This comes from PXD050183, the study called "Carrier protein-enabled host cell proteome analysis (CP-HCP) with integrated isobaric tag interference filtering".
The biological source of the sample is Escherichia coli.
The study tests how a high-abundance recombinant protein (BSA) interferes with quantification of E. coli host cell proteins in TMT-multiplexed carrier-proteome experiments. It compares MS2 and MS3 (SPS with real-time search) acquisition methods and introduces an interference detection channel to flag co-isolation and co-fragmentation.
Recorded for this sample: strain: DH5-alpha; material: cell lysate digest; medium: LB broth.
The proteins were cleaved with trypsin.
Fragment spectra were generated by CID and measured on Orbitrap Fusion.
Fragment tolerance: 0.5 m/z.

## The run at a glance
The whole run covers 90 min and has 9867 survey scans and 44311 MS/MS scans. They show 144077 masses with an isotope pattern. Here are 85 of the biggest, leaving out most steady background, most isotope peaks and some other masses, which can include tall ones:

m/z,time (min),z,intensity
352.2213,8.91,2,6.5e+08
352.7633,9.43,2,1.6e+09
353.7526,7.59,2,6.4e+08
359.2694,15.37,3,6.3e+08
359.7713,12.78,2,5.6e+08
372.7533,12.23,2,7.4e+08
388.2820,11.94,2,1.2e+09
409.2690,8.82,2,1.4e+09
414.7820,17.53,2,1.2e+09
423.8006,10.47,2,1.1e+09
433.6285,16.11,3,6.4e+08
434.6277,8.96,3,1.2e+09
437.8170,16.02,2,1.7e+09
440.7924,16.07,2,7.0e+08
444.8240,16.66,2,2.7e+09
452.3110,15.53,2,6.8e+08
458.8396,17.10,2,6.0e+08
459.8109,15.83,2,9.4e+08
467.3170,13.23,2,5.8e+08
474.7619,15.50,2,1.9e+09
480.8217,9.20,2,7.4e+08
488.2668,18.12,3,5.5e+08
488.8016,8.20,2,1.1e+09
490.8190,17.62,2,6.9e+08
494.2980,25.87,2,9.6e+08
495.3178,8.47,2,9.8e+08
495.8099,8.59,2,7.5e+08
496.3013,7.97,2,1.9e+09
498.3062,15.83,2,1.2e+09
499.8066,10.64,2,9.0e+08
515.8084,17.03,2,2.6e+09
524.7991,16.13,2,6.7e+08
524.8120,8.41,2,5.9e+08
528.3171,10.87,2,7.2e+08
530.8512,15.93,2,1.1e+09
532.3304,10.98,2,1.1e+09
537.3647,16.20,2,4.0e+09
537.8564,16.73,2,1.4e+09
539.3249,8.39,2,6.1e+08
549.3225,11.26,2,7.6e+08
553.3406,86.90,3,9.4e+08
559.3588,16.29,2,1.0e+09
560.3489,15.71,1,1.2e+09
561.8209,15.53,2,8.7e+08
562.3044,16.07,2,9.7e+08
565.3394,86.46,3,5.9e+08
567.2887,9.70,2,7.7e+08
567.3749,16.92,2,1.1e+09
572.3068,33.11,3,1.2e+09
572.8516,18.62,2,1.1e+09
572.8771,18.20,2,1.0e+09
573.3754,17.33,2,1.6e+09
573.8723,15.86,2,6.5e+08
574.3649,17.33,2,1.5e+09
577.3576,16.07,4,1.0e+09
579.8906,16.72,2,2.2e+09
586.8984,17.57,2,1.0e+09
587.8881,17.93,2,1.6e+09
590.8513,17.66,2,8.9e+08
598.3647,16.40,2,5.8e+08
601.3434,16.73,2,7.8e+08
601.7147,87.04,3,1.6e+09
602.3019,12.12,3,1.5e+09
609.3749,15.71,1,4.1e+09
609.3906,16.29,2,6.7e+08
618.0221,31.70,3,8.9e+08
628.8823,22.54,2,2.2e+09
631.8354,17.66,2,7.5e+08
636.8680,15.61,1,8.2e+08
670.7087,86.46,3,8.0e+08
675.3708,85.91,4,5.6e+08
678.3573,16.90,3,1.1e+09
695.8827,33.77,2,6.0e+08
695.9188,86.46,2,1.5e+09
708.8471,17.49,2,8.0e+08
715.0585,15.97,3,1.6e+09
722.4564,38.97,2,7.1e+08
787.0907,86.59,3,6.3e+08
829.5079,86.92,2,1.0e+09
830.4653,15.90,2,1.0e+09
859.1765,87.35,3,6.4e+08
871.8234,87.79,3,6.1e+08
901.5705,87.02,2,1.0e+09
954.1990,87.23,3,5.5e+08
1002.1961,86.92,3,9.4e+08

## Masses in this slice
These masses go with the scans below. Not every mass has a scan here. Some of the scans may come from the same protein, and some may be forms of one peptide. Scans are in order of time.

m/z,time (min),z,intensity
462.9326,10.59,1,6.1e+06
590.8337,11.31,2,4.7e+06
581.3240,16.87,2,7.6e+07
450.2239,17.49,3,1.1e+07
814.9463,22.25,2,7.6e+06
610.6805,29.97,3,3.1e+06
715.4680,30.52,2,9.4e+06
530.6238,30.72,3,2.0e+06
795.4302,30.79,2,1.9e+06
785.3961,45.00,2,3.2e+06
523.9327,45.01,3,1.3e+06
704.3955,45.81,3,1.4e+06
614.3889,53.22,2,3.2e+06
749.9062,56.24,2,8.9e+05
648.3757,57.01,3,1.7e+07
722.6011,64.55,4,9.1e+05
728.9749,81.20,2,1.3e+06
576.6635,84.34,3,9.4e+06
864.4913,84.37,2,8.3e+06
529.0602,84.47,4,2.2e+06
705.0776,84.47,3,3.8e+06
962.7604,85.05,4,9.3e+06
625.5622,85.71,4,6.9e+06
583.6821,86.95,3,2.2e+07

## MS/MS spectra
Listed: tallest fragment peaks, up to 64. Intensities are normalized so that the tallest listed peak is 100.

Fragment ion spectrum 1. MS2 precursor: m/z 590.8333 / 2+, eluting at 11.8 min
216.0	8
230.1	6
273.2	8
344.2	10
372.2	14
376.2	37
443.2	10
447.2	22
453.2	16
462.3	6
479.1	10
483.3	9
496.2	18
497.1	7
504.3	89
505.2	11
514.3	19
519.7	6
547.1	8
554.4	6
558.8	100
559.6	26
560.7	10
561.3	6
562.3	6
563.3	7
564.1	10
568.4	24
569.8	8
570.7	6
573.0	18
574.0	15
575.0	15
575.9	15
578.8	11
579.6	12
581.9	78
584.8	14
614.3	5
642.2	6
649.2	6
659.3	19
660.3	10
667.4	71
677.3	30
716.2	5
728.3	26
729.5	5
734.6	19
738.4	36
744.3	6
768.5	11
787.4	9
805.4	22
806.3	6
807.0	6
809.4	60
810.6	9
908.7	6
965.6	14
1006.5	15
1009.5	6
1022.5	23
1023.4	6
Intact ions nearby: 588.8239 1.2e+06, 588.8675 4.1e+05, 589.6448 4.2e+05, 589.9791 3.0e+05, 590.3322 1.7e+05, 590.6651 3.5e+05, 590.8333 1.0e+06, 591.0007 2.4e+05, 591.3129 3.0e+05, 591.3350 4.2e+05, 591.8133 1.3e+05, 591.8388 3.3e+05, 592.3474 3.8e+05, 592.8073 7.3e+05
Leading candidate: SQGVAAYGAK[TMT6plex]
Certainty: 0.99
Protein: NADH-quinone oxidoreductase subunit C/D (nuoC, P33599)
Marked peaks:
216.0	8	b(2)
230.1	6	none
273.2	8	b(3)
344.2	10	a(4)
372.2	14	b(4)
376.2	37	y(1)
443.2	10	b(5)
447.2	22	y(2)
453.2	16	none
462.3	6	none
479.1	10	none
483.3	9	y(8)^2+
496.2	18	b(6)-H2O
497.1	7	none
504.3	89	y(3)
505.2	11	y(3) iso1
514.3	19	b(6)
519.7	6	none
547.1	8	none
554.4	6	none
558.8	100	none
559.6	26	none
560.7	10	none
561.3	6	none
562.3	6	none
563.3	7	none
564.1	10	none
568.4	24	none
569.8	8	none
570.7	6	none
573.0	18	none
574.0	15	none
575.0	15	none
575.9	15	none
578.8	11	none
579.6	12	none
581.9	78	precursor-H2O^2+
584.8	14	none
614.3	5	none
642.2	6	none
649.2	6	none
659.3	19	b(7)-H2O
660.3	10	none
667.4	71	y(4)
677.3	30	b(7)
716.2	5	none
728.3	26	none
729.5	5	none
734.6	19	none
738.4	36	y(5)
744.3	6	none
768.5	11	none
787.4	9	b(9)-H2O
805.4	22	b(9)
806.3	6	b(9) iso1
807.0	6	none
809.4	60	y(6)
810.6	9	y(6) iso1
908.7	6	y(7)
965.6	14	y(8)
1006.5	15	none
1009.5	6	none
1022.5	23	none
1023.4	6	none

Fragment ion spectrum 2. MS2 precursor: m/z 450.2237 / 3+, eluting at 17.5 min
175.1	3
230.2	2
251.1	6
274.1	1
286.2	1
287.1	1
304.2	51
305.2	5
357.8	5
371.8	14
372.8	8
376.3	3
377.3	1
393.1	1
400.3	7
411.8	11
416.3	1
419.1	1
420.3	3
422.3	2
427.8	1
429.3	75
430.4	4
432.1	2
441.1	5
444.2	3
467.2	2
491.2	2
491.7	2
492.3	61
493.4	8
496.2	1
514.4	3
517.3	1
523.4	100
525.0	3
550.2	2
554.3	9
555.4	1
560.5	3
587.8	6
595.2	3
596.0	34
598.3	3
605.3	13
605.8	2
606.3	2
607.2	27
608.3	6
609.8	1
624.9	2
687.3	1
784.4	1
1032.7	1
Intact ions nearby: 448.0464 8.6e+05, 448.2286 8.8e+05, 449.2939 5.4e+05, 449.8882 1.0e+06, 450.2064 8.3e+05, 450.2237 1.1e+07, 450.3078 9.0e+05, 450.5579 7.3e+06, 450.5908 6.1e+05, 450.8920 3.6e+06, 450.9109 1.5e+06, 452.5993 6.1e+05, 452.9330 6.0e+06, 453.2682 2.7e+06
Leading candidate: [TMT6plex]-FDLHGMDER
Certainty: 0.99
Protein: NADH-quinone oxidoreductase subunit C/D (nuoC, P33599)
Marked peaks:
175.1	3	y(1)
230.2	2	none
251.1	6	none
274.1	1	none
286.2	1	none
287.1	1	none
304.2	51	y(2)
305.2	5	none
357.8	5	none
371.8	14	b(4)^2+
372.8	8	none
376.3	3	none
377.3	1	none
393.1	1	none
400.3	7	b(5)^2+
411.8	11	none
416.3	1	none
419.1	1	none
420.3	3	y(7)-H2O^2+
422.3	2	none
427.8	1	none
429.3	75	y(7)^2+
430.4	4	none
432.1	2	none
441.1	5	none
444.2	3	precursor-H2O^3+
467.2	2	none
491.2	2	none
491.7	2	none
492.3	61	b(2)
493.4	8	b(2) iso1
496.2	1	none
514.4	3	b(7)-H2O^2+
517.3	1	none
523.4	100	b(7)^2+
525.0	3	none
550.2	2	y(4)
554.3	9	none
555.4	1	none
560.5	3	none
587.8	6	b(8)^2+
595.2	3	none
596.0	34	none
598.3	3	none
605.3	13	b(3)
605.8	2	none
606.3	2	none
607.2	27	y(5)
608.3	6	y(5) iso1
609.8	1	none
624.9	2	none
687.3	1	none
784.4	1	none
1032.7	1	none

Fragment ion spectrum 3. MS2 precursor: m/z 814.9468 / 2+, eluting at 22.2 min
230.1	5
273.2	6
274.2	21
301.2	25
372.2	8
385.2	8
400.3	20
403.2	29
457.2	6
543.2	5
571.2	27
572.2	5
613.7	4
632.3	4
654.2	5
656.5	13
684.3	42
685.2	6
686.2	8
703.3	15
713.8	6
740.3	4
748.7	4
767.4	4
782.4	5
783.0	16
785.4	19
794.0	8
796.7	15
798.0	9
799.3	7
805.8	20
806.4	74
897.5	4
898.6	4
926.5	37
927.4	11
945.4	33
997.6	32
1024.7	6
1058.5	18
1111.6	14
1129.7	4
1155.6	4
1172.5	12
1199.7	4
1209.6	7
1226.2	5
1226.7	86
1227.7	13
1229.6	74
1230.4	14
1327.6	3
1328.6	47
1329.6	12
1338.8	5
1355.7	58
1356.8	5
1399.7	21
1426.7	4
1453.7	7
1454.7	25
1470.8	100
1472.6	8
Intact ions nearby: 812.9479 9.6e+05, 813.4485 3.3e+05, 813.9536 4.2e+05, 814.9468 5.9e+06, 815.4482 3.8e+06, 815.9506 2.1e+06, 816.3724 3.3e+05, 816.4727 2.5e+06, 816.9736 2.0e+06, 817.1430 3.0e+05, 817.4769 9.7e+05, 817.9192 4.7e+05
Leading candidate: [TMT6plex]-AVGNLELANDEVR
Certainty: 0.99
Protein: Stringent starvation protein B (sspB, P0AFZ4)
Marked peaks:
230.1	5	none
273.2	6	a(1)
274.2	21	y(2)
301.2	25	b(1)
372.2	8	a(2)
385.2	8	y(3)-H2O
400.3	20	b(2)
403.2	29	y(3)
457.2	6	b(3)
543.2	5	a(4)
571.2	27	b(4)
572.2	5	b(4) iso1
613.7	4	none
632.3	4	y(5)
654.2	5	none
656.5	13	none
684.3	42	b(5)
685.2	6	none
686.2	8	y(6)-NH3
703.3	15	y(6)
713.8	6	none
740.3	4	none
748.7	4	none
767.4	4	none
782.4	5	none
783.0	16	none
785.4	19	a(6)
794.0	8	none
796.7	15	none
798.0	9	none
799.3	7	y(7)-NH3
805.8	20	precursor-H2O^2+
806.4	74	none
897.5	4	none
898.6	4	a(7)
926.5	37	b(7)
927.4	11	none
945.4	33	y(8)
997.6	32	b(8)
1024.7	6	none
1058.5	18	y(9)
1111.6	14	b(9)
1129.7	4	none
1155.6	4	y(10)-NH3
1172.5	12	y(10)
1199.7	4	none
1209.6	7	b(10)-NH3
1226.2	5	none
1226.7	86	b(10)
1227.7	13	b(10) iso1
1229.6	74	y(11)
1230.4	14	y(11) iso1
1327.6	3	a(11)
1328.6	47	y(12)
1329.6	12	y(12) iso1
1338.8	5	none
1355.7	58	b(11)
1356.8	5	b(11) iso1
1399.7	21	none
1426.7	4	a(12)
1453.7	7	none
1454.7	25	b(12)
1470.8	100	none
1472.6	8	none

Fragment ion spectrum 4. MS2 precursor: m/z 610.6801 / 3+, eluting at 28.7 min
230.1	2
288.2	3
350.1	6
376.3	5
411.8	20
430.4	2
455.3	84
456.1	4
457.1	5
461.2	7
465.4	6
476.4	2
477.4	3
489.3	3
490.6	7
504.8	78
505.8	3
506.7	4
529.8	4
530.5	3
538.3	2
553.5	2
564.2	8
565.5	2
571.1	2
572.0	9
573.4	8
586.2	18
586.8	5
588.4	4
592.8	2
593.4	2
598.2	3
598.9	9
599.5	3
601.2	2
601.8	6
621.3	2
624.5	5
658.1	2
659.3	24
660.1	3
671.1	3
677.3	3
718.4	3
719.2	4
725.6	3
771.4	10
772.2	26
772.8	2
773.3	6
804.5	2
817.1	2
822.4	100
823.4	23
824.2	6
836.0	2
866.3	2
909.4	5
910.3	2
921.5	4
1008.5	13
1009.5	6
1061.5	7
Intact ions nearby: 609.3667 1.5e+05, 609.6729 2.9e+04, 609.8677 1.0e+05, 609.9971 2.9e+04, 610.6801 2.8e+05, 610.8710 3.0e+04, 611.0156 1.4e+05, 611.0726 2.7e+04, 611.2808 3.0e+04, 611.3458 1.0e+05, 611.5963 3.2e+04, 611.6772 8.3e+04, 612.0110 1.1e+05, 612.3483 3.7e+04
Leading candidate: [TMT6plex]-AENDLHVPTFTK[TMT6plex]
Certainty: 0.99
Protein: NADH-quinone oxidoreductase subunit C/D (nuoC, P33599)
Marked peaks:
230.1	2	none
288.2	3	none
350.1	6	none
376.3	5	y(1)
411.8	20	y(5)^2+
430.4	2	none
455.3	84	b(6)^2+
456.1	4	none
457.1	5	none
461.2	7	none
465.4	6	none
476.4	2	none
477.4	3	y(2)
489.3	3	none
490.6	7	none
504.8	78	b(7)^2+
505.8	3	none
506.7	4	none
529.8	4	y(7)^2+
530.5	3	none
538.3	2	none
553.5	2	b(8)^2+
564.2	8	none
565.5	2	none
571.1	2	none
572.0	9	none
573.4	8	none
586.2	18	y(8)^2+
586.8	5	none
588.4	4	none
592.8	2	none
593.4	2	none
598.2	3	none
598.9	9	none
599.5	3	none
601.2	2	none
601.8	6	none
621.3	2	none
624.5	5	none
658.1	2	none
659.3	24	b(4)
660.1	3	b(4) iso1
671.1	3	none
677.3	3	b(10)^2+
718.4	3	none
719.2	4	none
725.6	3	none
771.4	10	none
772.2	26	none
772.8	2	none
773.3	6	none
804.5	2	none
817.1	2	none
822.4	100	y(5)
823.4	23	y(5) iso1
824.2	6	none
836.0	2	none
866.3	2	none
909.4	5	b(6)
910.3	2	b(6) iso1
921.5	4	y(6)
1008.5	13	b(7)
1009.5	6	b(7) iso1
1061.5	7	none

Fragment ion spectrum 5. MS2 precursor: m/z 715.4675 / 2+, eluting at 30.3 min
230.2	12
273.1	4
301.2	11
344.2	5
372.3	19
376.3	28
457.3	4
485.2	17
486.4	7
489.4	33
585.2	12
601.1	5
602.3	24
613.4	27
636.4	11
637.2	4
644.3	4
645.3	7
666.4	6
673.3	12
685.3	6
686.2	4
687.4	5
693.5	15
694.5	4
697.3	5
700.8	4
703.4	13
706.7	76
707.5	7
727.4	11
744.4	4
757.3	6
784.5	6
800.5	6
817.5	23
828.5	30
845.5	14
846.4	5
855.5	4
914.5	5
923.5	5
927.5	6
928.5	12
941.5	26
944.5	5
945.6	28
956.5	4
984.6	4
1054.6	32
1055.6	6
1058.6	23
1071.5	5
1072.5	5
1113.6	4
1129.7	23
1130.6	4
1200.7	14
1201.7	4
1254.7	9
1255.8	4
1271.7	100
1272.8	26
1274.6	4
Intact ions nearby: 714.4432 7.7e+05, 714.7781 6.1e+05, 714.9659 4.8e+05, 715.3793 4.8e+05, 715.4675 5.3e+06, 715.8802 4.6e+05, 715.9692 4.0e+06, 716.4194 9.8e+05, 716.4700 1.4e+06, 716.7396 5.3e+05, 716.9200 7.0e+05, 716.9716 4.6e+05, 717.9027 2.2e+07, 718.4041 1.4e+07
Leading candidate: [TMT6plex]-AALQNTILK[TMT6plex]
Certainty: 0.99
Protein: NADH-quinone oxidoreductase subunit C/D (nuoC, P33599)
Marked peaks:
230.2	12	none
273.1	4	a(1)
301.2	11	b(1)
344.2	5	a(2)
372.3	19	b(2)
376.3	28	y(1)
457.3	4	a(3)
485.2	17	b(3)
486.4	7	b(3) iso1
489.4	33	y(2)
585.2	12	none
601.1	5	none
602.3	24	y(3)
613.4	27	b(4)
636.4	11	none
637.2	4	none
644.3	4	none
645.3	7	none
666.4	6	none
673.3	12	none
685.3	6	none
686.2	4	none
687.4	5	none
693.5	15	none
694.5	4	none
697.3	5	none
700.8	4	none
703.4	13	y(4)
706.7	76	precursor-H2O^2+
707.5	7	none
727.4	11	b(5)
744.4	4	none
757.3	6	none
784.5	6	none
800.5	6	none
817.5	23	y(5)
828.5	30	b(6)
845.5	14	none
846.4	5	none
855.5	4	none
914.5	5	none
923.5	5	b(7)-H2O
927.5	6	y(6)-H2O
928.5	12	y(6)-NH3
941.5	26	b(7)
944.5	5	none
945.6	28	y(6)
956.5	4	none
984.6	4	none
1054.6	32	b(8)
1055.6	6	b(8) iso1
1058.6	23	y(7)
1071.5	5	none
1072.5	5	none
1113.6	4	none
1129.7	23	y(8)
1130.6	4	y(8) iso1
1200.7	14	none
1201.7	4	none
1254.7	9	none
1255.8	4	none
1271.7	100	none
1272.8	26	none
1274.6	4	none

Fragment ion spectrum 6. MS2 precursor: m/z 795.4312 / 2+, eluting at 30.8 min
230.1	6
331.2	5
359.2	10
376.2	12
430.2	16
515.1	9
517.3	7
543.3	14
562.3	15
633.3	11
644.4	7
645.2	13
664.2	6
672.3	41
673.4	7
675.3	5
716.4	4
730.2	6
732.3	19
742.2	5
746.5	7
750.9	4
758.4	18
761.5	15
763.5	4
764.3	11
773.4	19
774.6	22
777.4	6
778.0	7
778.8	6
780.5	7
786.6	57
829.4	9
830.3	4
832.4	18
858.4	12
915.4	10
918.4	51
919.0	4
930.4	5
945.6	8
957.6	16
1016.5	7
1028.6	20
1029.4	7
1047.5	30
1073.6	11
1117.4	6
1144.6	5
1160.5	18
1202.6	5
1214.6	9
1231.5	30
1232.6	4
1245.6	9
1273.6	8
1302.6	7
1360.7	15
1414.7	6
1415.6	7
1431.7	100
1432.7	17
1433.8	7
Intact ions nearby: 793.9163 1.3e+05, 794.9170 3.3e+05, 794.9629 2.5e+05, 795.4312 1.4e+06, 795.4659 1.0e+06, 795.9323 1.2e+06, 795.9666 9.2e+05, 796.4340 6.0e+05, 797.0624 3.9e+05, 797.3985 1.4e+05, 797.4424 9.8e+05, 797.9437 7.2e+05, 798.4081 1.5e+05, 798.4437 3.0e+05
Leading candidate: [TMT6plex]-EALEWGTTGAGLR
Certainty: 0.99
Protein: NADH-quinone oxidoreductase subunit C/D (nuoC, P33599)
Marked peaks:
230.1	6	none
331.2	5	a(1)
359.2	10	b(1)
376.2	12	none
430.2	16	b(2)
515.1	9	none
517.3	7	none
543.3	14	b(3)
562.3	15	none
633.3	11	none
644.4	7	a(4)
645.2	13	none
664.2	6	none
672.3	41	b(4)
673.4	7	b(4) iso1
675.3	5	y(7)
716.4	4	none
730.2	6	none
732.3	19	y(8)
742.2	5	none
746.5	7	none
750.9	4	none
758.4	18	none
761.5	15	none
763.5	4	none
764.3	11	none
773.4	19	none
774.6	22	none
777.4	6	none
778.0	7	none
778.8	6	none
780.5	7	none
786.6	57	precursor-H2O^2+
829.4	9	none
830.3	4	none
832.4	18	none
858.4	12	b(5)
915.4	10	b(6)
918.4	51	y(9)
919.0	4	none
930.4	5	none
945.6	8	none
957.6	16	none
1016.5	7	b(7)
1028.6	20	none
1029.4	7	none
1047.5	30	y(10)
1073.6	11	none
1117.4	6	b(8)
1144.6	5	none
1160.5	18	y(11)
1202.6	5	none
1214.6	9	y(12)-NH3
1231.5	30	y(12)
1232.6	4	y(12) iso1
1245.6	9	b(10)
1273.6	8	none
1302.6	7	b(11)
1360.7	15	none
1414.7	6	none
1415.6	7	b(12)
1431.7	100	none
1432.7	17	none
1433.8	7	none

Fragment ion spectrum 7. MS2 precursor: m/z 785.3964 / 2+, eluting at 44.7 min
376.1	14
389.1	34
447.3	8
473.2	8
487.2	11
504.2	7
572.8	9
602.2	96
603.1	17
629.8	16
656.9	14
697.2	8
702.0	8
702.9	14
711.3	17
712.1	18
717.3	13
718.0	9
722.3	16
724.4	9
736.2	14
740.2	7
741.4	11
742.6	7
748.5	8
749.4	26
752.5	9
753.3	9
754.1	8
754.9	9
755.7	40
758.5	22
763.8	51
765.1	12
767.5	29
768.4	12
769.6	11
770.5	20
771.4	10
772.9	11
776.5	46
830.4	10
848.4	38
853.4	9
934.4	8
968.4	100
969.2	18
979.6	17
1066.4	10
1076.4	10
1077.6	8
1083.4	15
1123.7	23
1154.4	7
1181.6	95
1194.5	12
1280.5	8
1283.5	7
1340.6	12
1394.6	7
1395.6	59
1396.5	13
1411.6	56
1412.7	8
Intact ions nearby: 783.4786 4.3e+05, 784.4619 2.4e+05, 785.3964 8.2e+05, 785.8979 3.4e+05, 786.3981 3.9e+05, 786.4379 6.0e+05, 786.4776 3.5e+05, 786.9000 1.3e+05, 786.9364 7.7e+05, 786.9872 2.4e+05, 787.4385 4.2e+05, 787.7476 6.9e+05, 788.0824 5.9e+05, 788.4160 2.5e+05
Leading candidate: [TMT6plex]-GSIDFVMSDVDR
Certainty: 0.99
Protein: NADH-quinone oxidoreductase subunit C/D (nuoC, P33599)
Marked peaks:
376.1	14	none
389.1	34	y(3)
447.3	8	none
473.2	8	none
487.2	11	b(3) or y(4)-NH3
504.2	7	y(4)
572.8	9	none
602.2	96	b(4)
603.1	17	b(4) iso1
629.8	16	none
656.9	14	none
697.2	8	none
702.0	8	none
702.9	14	none
711.3	17	none
712.1	18	none
717.3	13	none
718.0	9	none
722.3	16	y(6)
724.4	9	none
736.2	14	none
740.2	7	none
741.4	11	none
742.6	7	none
748.5	8	none
749.4	26	b(5)
752.5	9	none
753.3	9	none
754.1	8	none
754.9	9	none
755.7	40	none
758.5	22	none
763.8	51	none
765.1	12	none
767.5	29	none
768.4	12	none
769.6	11	none
770.5	20	none
771.4	10	none
772.9	11	none
776.5	46	precursor-H2O^2+
830.4	10	b(6)-H2O
848.4	38	b(6)
853.4	9	none
934.4	8	none
968.4	100	y(8)
969.2	18	y(8) iso1
979.6	17	b(7)
1066.4	10	b(8) or y(9)-NH3
1076.4	10	none
1077.6	8	none
1083.4	15	y(9)
1123.7	23	none
1154.4	7	none
1181.6	95	b(9)
1194.5	12	none
1280.5	8	b(10)
1283.5	7	y(11)
1340.6	12	none
1394.6	7	none
1395.6	59	b(11)
1396.5	13	b(11) iso1
1411.6	56	none
1412.7	8	none

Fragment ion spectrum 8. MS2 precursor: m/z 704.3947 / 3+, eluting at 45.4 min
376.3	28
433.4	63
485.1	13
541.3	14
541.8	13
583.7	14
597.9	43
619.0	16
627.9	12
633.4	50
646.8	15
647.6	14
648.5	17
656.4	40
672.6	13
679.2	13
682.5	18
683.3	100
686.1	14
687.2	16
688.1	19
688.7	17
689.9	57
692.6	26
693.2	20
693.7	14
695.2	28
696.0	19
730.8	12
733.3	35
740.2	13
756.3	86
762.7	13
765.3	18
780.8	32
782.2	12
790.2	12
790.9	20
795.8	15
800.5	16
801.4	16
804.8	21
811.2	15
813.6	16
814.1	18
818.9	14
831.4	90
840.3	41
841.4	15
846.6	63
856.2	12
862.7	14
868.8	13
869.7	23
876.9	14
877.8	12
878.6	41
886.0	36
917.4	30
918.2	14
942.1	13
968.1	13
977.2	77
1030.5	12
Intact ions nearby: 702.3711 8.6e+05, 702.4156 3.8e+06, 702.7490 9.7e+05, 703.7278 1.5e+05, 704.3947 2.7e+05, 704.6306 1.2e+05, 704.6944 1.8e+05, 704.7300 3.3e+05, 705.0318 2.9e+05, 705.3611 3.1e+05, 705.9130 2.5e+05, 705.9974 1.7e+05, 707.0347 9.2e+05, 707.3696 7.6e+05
Leading candidate: [TMT6plex]-RPELLENLALTEEQAR
Certainty: 0.98
Protein: tRNA (guanine-N(1)-)-methyltransferase (trmD, P0A875)
Marked peaks:
376.3	28	none
433.4	63	none
485.1	13	none
541.3	14	b(7)^2+
541.8	13	none
583.7	14	none
597.9	43	b(8)^2+
619.0	16	none
627.9	12	none
633.4	50	b(9)^2+
646.8	15	none
647.6	14	none
648.5	17	none
656.4	40	none
672.6	13	none
679.2	13	none
682.5	18	none
683.3	100	none
686.1	14	none
687.2	16	none
688.1	19	none
688.7	17	none
689.9	57	b(10)^2+
692.6	26	none
693.2	20	none
693.7	14	none
695.2	28	none
696.0	19	none
730.8	12	none
733.3	35	y(6)
740.2	13	none
756.3	86	none
762.7	13	none
765.3	18	none
780.8	32	none
782.2	12	none
790.2	12	none
790.9	20	none
795.8	15	none
800.5	16	none
801.4	16	none
804.8	21	none
811.2	15	none
813.6	16	none
814.1	18	none
818.9	14	none
831.4	90	none
840.3	41	none
841.4	15	none
846.6	63	y(7)
856.2	12	none
862.7	14	none
868.8	13	none
869.7	23	b(13)^2+
876.9	14	none
877.8	12	none
878.6	41	none
886.0	36	none
917.4	30	y(8)
918.2	14	y(8) iso1
942.1	13	none
968.1	13	none
977.2	77	none
1030.5	12	y(9)

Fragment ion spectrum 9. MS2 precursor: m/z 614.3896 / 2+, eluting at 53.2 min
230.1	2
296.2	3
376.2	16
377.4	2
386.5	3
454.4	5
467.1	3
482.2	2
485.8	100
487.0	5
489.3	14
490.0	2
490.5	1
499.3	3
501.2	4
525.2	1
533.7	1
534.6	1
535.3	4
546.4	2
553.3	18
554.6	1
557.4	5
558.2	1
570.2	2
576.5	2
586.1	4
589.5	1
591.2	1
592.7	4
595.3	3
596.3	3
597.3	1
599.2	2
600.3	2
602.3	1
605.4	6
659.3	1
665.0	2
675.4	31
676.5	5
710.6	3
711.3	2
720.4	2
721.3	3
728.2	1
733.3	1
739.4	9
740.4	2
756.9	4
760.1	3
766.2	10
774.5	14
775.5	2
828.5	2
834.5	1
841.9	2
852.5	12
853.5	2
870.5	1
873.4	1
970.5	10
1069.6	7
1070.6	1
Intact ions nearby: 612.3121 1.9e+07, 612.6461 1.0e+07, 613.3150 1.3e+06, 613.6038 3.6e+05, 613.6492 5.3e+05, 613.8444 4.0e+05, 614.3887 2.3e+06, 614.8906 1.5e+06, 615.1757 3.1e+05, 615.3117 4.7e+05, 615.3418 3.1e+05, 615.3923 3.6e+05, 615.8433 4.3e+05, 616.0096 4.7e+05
Leading candidate: TGVPVVWIK[TMT6plex]
Certainty: 0.99
Protein: NADH-quinone oxidoreductase subunit C/D (nuoC, P33599)
Marked peaks:
230.1	2	none
296.2	3	none
376.2	16	y(1)
377.4	2	y(1) iso1
386.5	3	none
454.4	5	none
467.1	3	none
482.2	2	none
485.8	100	y(6)^2+
487.0	5	none
489.3	14	y(2)
490.0	2	none
490.5	1	none
499.3	3	none
501.2	4	none
525.2	1	none
533.7	1	none
534.6	1	none
535.3	4	none
546.4	2	none
553.3	18	b(6)
554.6	1	none
557.4	5	none
558.2	1	none
570.2	2	none
576.5	2	none
586.1	4	none
589.5	1	none
591.2	1	none
592.7	4	none
595.3	3	none
596.3	3	none
597.3	1	none
599.2	2	none
600.3	2	none
602.3	1	none
605.4	6	precursor-H2O^2+
659.3	1	none
665.0	2	none
675.4	31	y(3)
676.5	5	y(3) iso1
710.6	3	none
711.3	2	none
720.4	2	none
721.3	3	b(7)-H2O
728.2	1	none
733.3	1	none
739.4	9	b(7)
740.4	2	b(7) iso1
756.9	4	none
760.1	3	none
766.2	10	none
774.5	14	y(4)
775.5	2	y(4) iso1
828.5	2	none
834.5	1	none
841.9	2	none
852.5	12	b(8)
853.5	2	b(8) iso1
870.5	1	none
873.4	1	none
970.5	10	y(6)
1069.6	7	y(7)
1070.6	1	y(7) iso1

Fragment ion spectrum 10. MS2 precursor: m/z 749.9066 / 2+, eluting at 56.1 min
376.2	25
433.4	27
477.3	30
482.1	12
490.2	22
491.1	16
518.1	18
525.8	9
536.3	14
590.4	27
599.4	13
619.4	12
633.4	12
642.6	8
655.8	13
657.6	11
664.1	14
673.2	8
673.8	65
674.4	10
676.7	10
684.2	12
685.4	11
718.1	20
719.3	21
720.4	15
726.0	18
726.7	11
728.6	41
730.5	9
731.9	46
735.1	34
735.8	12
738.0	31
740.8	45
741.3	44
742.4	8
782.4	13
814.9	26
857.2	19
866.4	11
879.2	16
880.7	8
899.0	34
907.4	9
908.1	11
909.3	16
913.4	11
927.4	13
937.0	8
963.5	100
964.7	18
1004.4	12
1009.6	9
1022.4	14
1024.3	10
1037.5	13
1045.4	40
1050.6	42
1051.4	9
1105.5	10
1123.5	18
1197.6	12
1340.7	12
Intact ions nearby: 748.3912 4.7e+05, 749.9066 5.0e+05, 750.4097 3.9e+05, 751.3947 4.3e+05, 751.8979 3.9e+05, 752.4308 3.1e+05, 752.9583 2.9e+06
Leading candidate: ATEFSPFELTK[TMT6plex]
Certainty: 0.99
Protein: NADH-quinone oxidoreductase subunit C/D (nuoC, P33599)
Marked peaks:
376.2	25	y(1)
433.4	27	none
477.3	30	y(2)
482.1	12	none
490.2	22	none
491.1	16	none
518.1	18	b(5)-H2O
525.8	9	y(7)^2+
536.3	14	b(5)
590.4	27	y(3)
599.4	13	y(8)^2+
619.4	12	none
633.4	12	b(6)
642.6	8	none
655.8	13	none
657.6	11	none
664.1	14	y(9)^2+
673.2	8	none
673.8	65	none
674.4	10	none
676.7	10	none
684.2	12	none
685.4	11	none
718.1	20	none
719.3	21	y(4)
720.4	15	none
726.0	18	none
726.7	11	none
728.6	41	none
730.5	9	none
731.9	46	none
735.1	34	none
735.8	12	none
738.0	31	none
740.8	45	precursor-H2O^2+
741.3	44	none
742.4	8	none
782.4	13	none
814.9	26	none
857.2	19	none
866.4	11	y(5)
879.2	16	none
880.7	8	none
899.0	34	none
907.4	9	none
908.1	11	none
909.3	16	b(8)
913.4	11	none
927.4	13	none
937.0	8	none
963.5	100	y(6)
964.7	18	y(6) iso1
1004.4	12	b(9)-H2O
1009.6	9	none
1022.4	14	b(9)
1024.3	10	none
1037.5	13	none
1045.4	40	none
1050.6	42	y(7)
1051.4	9	y(7) iso1
1105.5	10	b(10)-H2O
1123.5	18	b(10)
1197.6	12	y(8)
1340.7	12	none

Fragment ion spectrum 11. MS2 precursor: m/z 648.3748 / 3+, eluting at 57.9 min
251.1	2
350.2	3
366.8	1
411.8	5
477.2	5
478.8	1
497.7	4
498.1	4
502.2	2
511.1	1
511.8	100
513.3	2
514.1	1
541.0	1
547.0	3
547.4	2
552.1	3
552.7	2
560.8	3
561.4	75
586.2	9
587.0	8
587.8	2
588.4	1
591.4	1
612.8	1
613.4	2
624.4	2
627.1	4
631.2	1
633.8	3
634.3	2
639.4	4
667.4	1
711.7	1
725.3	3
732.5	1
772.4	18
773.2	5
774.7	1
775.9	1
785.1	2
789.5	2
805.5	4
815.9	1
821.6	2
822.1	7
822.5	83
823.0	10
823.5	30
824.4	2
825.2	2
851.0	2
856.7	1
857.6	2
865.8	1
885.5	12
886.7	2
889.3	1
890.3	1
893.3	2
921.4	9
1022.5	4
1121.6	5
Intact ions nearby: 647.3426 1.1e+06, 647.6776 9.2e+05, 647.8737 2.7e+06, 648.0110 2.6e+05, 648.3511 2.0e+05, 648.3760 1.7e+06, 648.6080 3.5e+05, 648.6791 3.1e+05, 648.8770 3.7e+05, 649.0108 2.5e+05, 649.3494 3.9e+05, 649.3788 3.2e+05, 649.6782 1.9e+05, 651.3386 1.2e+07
Relative to scan 4, this peptide measures about 113.08 Da heavier. Shared peaks include that scan's y(2), y(5), y(5)^2+, y(6) and y(8)^2+. Moved by the same mass, divided by the ion's charge: scan 4's b(4) to 772.4 (b(5) here), b(6) to 1022.5 (b(7) here), b(6)^2+ to 511.8 (b(7)^2+ here), b(7) to 1121.6 (b(8) here), b(7)^2+ to 561.4 (b(8)^2+ here).
Leading candidate: [TMT6plex]-LAENDLHVPTFTK[TMT6plex]
Certainty: 0.99
Protein: NADH-quinone oxidoreductase subunit C/D (nuoC, P33599)
Marked peaks:
251.1	2	none
350.2	3	none
366.8	1	none
411.8	5	y(5)^2+
477.2	5	y(2)
478.8	1	none
497.7	4	none
498.1	4	none
502.2	2	none
511.1	1	none
511.8	100	b(7)^2+
513.3	2	none
514.1	1	none
541.0	1	none
547.0	3	none
547.4	2	none
552.1	3	none
552.7	2	none
560.8	3	none
561.4	75	b(8)^2+
586.2	9	y(8)^2+
587.0	8	none
587.8	2	none
588.4	1	none
591.4	1	none
612.8	1	none
613.4	2	none
624.4	2	none
627.1	4	none
631.2	1	none
633.8	3	none
634.3	2	none
639.4	4	b(4)-H2O
667.4	1	none
711.7	1	none
725.3	3	none
732.5	1	none
772.4	18	b(5)
773.2	5	b(5) iso1
774.7	1	none
775.9	1	none
785.1	2	none
789.5	2	none
805.5	4	none
815.9	1	none
821.6	2	none
822.1	7	none
822.5	83	y(5)
823.0	10	none
823.5	30	none
824.4	2	none
825.2	2	none
851.0	2	none
856.7	1	none
857.6	2	none
865.8	1	none
885.5	12	b(6)
886.7	2	none
889.3	1	none
890.3	1	none
893.3	2	none
921.4	9	y(6)
1022.5	4	b(7)
1121.6	5	b(8)

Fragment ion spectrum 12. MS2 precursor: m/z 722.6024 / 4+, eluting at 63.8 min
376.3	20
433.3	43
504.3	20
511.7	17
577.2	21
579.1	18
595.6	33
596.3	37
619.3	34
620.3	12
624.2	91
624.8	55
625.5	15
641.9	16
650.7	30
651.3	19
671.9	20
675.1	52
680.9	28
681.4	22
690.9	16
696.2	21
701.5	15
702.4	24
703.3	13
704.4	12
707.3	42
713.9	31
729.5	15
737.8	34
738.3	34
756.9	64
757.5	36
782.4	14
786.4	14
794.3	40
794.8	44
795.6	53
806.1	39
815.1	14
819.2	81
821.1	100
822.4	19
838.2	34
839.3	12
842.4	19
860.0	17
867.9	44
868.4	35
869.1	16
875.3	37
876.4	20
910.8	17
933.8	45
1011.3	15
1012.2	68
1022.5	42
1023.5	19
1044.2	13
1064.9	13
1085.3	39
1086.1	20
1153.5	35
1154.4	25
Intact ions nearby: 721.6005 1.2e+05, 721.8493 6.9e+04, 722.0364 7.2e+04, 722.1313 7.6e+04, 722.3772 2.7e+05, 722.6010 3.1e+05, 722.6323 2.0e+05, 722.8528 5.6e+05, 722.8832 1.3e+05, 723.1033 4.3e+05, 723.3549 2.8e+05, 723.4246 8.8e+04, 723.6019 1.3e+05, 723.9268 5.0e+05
Leading candidate: [TMT6plex]-GTENEDFMFLNLGPNHPSAHGAFR
Certainty: 0.90
Protein: NADH-quinone oxidoreductase subunit C/D (nuoC, P33599)
Marked peaks:
376.3	20	none
433.3	43	none
504.3	20	none
511.7	17	none
577.2	21	none
579.1	18	y(16)^3+
595.6	33	none
596.3	37	none
619.3	34	none
620.3	12	none
624.2	91	y(12)^2+
624.8	55	none
625.5	15	none
641.9	16	none
650.7	30	none
651.3	19	none
671.9	20	y(18)^3+ or y(13)-H2O^2+
675.1	52	none
680.9	28	y(13)^2+
681.4	22	none
690.9	16	none
696.2	21	none
701.5	15	none
702.4	24	none
703.3	13	none
704.4	12	none
707.3	42	none
713.9	31	none
729.5	15	none
737.8	34	none
738.3	34	y(14)^2+
756.9	64	none
757.5	36	none
782.4	14	none
786.4	14	none
794.3	40	none
794.8	44	y(15)^2+
795.6	53	none
806.1	39	none
815.1	14	none
819.2	81	none
821.1	100	b(12)^2+
822.4	19	none
838.2	34	none
839.3	12	none
842.4	19	y(8)
860.0	17	none
867.9	44	none
868.4	35	y(16)^2+
869.1	16	none
875.3	37	b(6)
876.4	20	b(6) iso1
910.8	17	none
933.8	45	y(17)^2+
1011.3	15	none
1012.2	68	none
1022.5	42	b(7)
1023.5	19	none
1044.2	13	none
1064.9	13	y(19)^2+
1085.3	39	none
1086.1	20	none
1153.5	35	b(8)
1154.4	25	b(8) iso1

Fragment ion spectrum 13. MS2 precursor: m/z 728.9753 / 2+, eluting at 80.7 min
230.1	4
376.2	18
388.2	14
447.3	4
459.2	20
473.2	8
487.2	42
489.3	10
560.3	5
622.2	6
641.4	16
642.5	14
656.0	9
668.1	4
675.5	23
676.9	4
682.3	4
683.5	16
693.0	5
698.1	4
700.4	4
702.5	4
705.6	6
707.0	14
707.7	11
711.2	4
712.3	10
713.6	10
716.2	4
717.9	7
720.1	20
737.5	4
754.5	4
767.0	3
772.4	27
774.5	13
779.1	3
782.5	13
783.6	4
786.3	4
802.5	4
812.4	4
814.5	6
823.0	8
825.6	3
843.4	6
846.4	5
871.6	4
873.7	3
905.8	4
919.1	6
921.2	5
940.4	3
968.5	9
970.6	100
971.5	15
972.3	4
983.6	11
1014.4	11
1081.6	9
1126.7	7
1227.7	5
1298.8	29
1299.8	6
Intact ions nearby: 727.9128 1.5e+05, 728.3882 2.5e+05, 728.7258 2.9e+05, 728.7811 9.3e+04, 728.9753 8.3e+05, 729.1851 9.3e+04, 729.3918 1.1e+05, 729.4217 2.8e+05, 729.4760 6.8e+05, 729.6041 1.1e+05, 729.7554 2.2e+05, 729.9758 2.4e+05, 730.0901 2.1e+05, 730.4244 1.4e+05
Compared with scan 9, the neutral mass is about 229.17 Da heavier. The peaks in common include that scan's y(1), y(2), y(3), y(4) and y(6). Moved by the same mass: scan 9's b(6) to 782.5, b(7) to 968.5, b(8) to 1081.6.
Leading candidate: [TMT6plex]-TGVPVVWIK[TMT6plex]
Certainty: 0.99
Protein: NADH-quinone oxidoreductase subunit C/D (nuoC, P33599)
Marked peaks:
230.1	4	none
376.2	18	y(1)
388.2	14	b(2)
447.3	4	none
459.2	20	a(3)
473.2	8	none
487.2	42	b(3)
489.3	10	y(2)
560.3	5	none
622.2	6	none
641.4	16	none
642.5	14	none
656.0	9	none
668.1	4	none
675.5	23	y(3)
676.9	4	none
682.3	4	none
683.5	16	b(5)
693.0	5	none
698.1	4	none
700.4	4	none
702.5	4	none
705.6	6	none
707.0	14	none
707.7	11	none
711.2	4	none
712.3	10	none
713.6	10	none
716.2	4	none
717.9	7	none
720.1	20	precursor-H2O^2+
737.5	4	none
754.5	4	a(6)
767.0	3	none
772.4	27	none
774.5	13	y(4)
779.1	3	none
782.5	13	b(6)
783.6	4	b(6) iso1
786.3	4	none
802.5	4	none
812.4	4	none
814.5	6	none
823.0	8	none
825.6	3	none
843.4	6	none
846.4	5	none
871.6	4	none
873.7	3	y(5)
905.8	4	none
919.1	6	none
921.2	5	none
940.4	3	none
968.5	9	b(7)
970.6	100	y(6)
971.5	15	y(6) iso1
972.3	4	none
983.6	11	none
1014.4	11	none
1081.6	9	b(8)
1126.7	7	y(8)
1227.7	5	none
1298.8	29	none
1299.8	6	none

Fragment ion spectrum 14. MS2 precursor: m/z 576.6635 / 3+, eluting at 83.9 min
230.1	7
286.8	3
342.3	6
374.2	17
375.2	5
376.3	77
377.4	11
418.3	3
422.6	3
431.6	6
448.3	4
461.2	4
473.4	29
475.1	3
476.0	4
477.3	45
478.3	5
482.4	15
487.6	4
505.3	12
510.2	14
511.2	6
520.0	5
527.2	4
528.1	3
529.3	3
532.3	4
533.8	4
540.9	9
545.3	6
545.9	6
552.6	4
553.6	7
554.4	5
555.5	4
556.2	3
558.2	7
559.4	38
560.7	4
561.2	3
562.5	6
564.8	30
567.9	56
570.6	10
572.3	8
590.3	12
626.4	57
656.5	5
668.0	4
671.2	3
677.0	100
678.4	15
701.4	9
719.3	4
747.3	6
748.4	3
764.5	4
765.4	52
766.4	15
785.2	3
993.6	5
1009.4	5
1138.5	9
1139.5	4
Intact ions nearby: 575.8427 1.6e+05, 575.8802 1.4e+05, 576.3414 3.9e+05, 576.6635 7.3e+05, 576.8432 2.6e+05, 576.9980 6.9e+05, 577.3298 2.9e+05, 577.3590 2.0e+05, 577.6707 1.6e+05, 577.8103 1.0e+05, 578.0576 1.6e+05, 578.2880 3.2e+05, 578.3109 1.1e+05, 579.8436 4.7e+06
Against scan 10, the neutral mass is about 229.17 Da heavier. The peaks in common include that scan's y(1), y(2) and y(3). Shifted by that mass: scan 10's b(5) to 765.4, b(8) to 1138.5.
Leading candidate: [TMT6plex]-ATEFSPFELTK[TMT6plex]
Certainty: 0.99
Protein: NADH-quinone oxidoreductase subunit C/D (nuoC, P33599)
Marked peaks:
230.1	7	none
286.8	3	none
342.3	6	none
374.2	17	a(2) or b(5)-H2O^2+
375.2	5	none
376.3	77	y(1)
377.4	11	y(1) iso1
418.3	3	none
422.6	3	none
431.6	6	none
448.3	4	none
461.2	4	none
473.4	29	y(6)-H2O^2+
475.1	3	none
476.0	4	none
477.3	45	y(2)
478.3	5	y(2) iso1
482.4	15	y(6)^2+
487.6	4	none
505.3	12	b(7)^2+
510.2	14	none
511.2	6	none
520.0	5	none
527.2	4	none
528.1	3	none
529.3	3	none
532.3	4	none
533.8	4	none
540.9	9	none
545.3	6	none
545.9	6	none
552.6	4	none
553.6	7	none
554.4	5	none
555.5	4	none
556.2	3	none
558.2	7	none
559.4	38	none
560.7	4	none
561.2	3	none
562.5	6	none
564.8	30	none
567.9	56	none
570.6	10	precursor-H2O^3+
572.3	8	y(3)-H2O
590.3	12	y(3)
626.4	57	b(9)^2+
656.5	5	none
668.0	4	none
671.2	3	none
677.0	100	b(10)^2+
678.4	15	b(4)
701.4	9	y(4)-H2O
719.3	4	none
747.3	6	b(5)-H2O
748.4	3	b(5)-H2O iso1
764.5	4	none
765.4	52	b(5)
766.4	15	b(5) iso1
785.2	3	none
993.6	5	none
1009.4	5	b(7)
1138.5	9	b(8)
1139.5	4	b(8) iso1

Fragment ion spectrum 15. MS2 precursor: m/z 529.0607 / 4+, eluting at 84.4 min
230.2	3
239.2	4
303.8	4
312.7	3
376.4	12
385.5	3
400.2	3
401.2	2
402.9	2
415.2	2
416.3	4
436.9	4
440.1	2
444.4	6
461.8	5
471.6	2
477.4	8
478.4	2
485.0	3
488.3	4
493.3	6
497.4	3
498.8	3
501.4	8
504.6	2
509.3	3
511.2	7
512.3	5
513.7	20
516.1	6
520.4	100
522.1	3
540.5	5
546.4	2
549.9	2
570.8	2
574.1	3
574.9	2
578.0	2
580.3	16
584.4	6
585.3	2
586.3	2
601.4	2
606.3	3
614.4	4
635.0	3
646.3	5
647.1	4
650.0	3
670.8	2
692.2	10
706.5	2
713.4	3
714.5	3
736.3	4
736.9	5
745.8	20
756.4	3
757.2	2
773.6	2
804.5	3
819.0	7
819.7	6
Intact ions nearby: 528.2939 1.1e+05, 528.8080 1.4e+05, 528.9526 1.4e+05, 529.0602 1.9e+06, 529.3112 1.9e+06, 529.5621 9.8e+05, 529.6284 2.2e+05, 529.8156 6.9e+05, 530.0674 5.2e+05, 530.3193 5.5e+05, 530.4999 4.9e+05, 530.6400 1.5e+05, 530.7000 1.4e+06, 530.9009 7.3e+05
Leading candidate: [TMT6plex]-VALAENDLHVPTFTK[TMT6plex]
Certainty: 0.90
Protein: NADH-quinone oxidoreductase subunit C/D (nuoC, P33599)
Marked peaks:
230.2	3	none
239.2	4	none
303.8	4	none
312.7	3	none
376.4	12	y(1)
385.5	3	none
400.2	3	none
401.2	2	none
402.9	2	none
415.2	2	none
416.3	4	none
436.9	4	none
440.1	2	none
444.4	6	none
461.8	5	none
471.6	2	none
477.4	8	y(2)
478.4	2	y(2) iso1
485.0	3	none
488.3	4	none
493.3	6	none
497.4	3	none
498.8	3	none
501.4	8	none
504.6	2	none
509.3	3	none
511.2	7	none
512.3	5	none
513.7	20	b(3)
516.1	6	none
520.4	100	none
522.1	3	none
540.5	5	none
546.4	2	none
549.9	2	none
570.8	2	none
574.1	3	none
574.9	2	none
578.0	2	none
580.3	16	none
584.4	6	none
585.3	2	none
586.3	2	none
601.4	2	none
606.3	3	none
614.4	4	none
635.0	3	none
646.3	5	none
647.1	4	none
650.0	3	none
670.8	2	none
692.2	10	y(10)-H2O^2+
706.5	2	none
713.4	3	b(5)
714.5	3	none
736.3	4	none
736.9	5	none
745.8	20	b(12)^2+
756.4	3	none
757.2	2	none
773.6	2	none
804.5	3	none
819.0	7	none
819.7	6	none

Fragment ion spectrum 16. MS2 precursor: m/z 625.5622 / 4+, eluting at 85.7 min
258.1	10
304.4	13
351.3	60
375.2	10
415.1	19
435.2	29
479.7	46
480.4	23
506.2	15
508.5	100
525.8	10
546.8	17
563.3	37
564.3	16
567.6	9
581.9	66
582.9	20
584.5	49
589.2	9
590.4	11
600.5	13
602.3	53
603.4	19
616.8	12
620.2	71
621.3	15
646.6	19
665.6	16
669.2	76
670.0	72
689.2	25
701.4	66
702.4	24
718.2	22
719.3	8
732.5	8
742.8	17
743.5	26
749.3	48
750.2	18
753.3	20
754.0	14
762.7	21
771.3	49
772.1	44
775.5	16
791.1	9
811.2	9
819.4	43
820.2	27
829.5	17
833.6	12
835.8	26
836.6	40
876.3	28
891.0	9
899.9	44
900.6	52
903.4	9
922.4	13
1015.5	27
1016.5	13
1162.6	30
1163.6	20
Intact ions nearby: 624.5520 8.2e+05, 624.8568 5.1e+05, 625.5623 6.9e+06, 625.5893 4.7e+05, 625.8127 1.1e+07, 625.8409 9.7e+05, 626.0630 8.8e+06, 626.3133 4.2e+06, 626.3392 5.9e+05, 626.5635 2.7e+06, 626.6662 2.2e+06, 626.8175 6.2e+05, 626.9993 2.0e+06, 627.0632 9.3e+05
Leading candidate: none found

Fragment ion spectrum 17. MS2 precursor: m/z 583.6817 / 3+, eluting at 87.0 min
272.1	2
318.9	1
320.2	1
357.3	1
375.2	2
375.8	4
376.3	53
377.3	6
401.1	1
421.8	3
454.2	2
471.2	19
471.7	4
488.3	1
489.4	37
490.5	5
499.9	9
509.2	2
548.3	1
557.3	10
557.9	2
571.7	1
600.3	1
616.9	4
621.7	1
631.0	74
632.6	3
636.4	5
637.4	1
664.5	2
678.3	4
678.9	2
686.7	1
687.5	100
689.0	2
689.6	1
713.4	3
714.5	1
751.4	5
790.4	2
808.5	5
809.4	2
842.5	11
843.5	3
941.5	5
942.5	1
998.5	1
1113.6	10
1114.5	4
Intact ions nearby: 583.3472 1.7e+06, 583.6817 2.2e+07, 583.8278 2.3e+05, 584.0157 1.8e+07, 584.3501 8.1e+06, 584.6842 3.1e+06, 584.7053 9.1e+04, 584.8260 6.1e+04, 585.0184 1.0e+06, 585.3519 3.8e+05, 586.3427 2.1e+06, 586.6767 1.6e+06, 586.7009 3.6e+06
Leading candidate: [TMT6plex]-EQLLEVGDFLK[TMT6plex]
Certainty: 0.99
Protein: NADH-quinone oxidoreductase subunit C/D (nuoC, P33599)
Marked peaks:
272.1	2	none
318.9	1	none
320.2	1	none
357.3	1	none
375.2	2	none
375.8	4	none
376.3	53	y(1)
377.3	6	y(1) iso1
401.1	1	none
421.8	3	b(5)^2+
454.2	2	y(6)^2+
471.2	19	b(6)^2+
471.7	4	none
488.3	1	none
489.4	37	y(2)
490.5	5	y(2) iso1
499.9	9	b(7)^2+
509.2	2	none
548.3	1	none
557.3	10	b(8)^2+
557.9	2	none
571.7	1	none
600.3	1	none
616.9	4	none
621.7	1	none
631.0	74	b(9)^2+
632.6	3	none
636.4	5	y(3)
637.4	1	y(3) iso1
664.5	2	none
678.3	4	b(10)-H2O^2+
678.9	2	none
686.7	1	none
687.5	100	b(10)^2+
689.0	2	none
689.6	1	none
713.4	3	b(4)
714.5	1	b(4) iso1
751.4	5	y(4)
790.4	2	none
808.5	5	y(5)
809.4	2	y(5) iso1
842.5	11	b(5)
843.5	3	b(5) iso1
941.5	5	b(6)
942.5	1	b(6) iso1
998.5	1	b(7)
1113.6	10	b(8)
1114.5	4	b(8) iso1

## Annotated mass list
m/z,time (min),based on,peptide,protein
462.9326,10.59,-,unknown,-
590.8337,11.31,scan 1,SQGVAAYGAK[TMT6plex],nuoC
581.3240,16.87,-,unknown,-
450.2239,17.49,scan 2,[TMT6plex]-FDLHGMDER,nuoC
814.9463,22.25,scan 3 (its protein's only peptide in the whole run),[TMT6plex]-AVGNLELANDEVR,sspB (rests on one peptide)
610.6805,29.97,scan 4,[TMT6plex]-AENDLHVPTFTK[TMT6plex],nuoC
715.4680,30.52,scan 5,[TMT6plex]-AALQNTILK[TMT6plex],nuoC
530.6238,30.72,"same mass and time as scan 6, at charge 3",[TMT6plex]-EALEWGTTGAGLR,nuoC
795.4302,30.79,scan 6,[TMT6plex]-EALEWGTTGAGLR,nuoC
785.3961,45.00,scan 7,[TMT6plex]-GSIDFVMSDVDR,nuoC
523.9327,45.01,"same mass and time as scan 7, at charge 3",[TMT6plex]-GSIDFVMSDVDR,nuoC
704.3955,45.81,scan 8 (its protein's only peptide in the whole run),[TMT6plex]-RPELLENLALTEEQAR,trmD (rests on one peptide)
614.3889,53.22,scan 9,TGVPVVWIK[TMT6plex],nuoC
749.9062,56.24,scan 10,ATEFSPFELTK[TMT6plex],nuoC
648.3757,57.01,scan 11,[TMT6plex]-LAENDLHVPTFTK[TMT6plex],nuoC
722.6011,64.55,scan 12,[TMT6plex]-GTENEDFMFLNLGPNHPSAHGAFR,nuoC
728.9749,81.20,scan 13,[TMT6plex]-TGVPVVWIK[TMT6plex],nuoC
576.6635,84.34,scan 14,[TMT6plex]-ATEFSPFELTK[TMT6plex],nuoC
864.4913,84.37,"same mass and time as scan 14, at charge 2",[TMT6plex]-ATEFSPFELTK[TMT6plex],nuoC
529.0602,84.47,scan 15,[TMT6plex]-VALAENDLHVPTFTK[TMT6plex],nuoC
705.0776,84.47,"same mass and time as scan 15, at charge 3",[TMT6plex]-VALAENDLHVPTFTK[TMT6plex],nuoC
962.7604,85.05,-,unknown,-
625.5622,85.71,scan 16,unknown,-
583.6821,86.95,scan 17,[TMT6plex]-EQLLEVGDFLK[TMT6plex],nuoC

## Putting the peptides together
- Scans 1, 2, 4, 5, 6, 7, 9, 10, 11, 12, 13, 14, 15 and 17: 12 peptides of NADH-quinone oxidoreductase subunit C/D (nuoC, P33599). These scans cover residues 41-49, 51-61, 71-79, 111-125, 173-183, 205-228, 393-401, 404-426 and 585-596 of its 596 residues.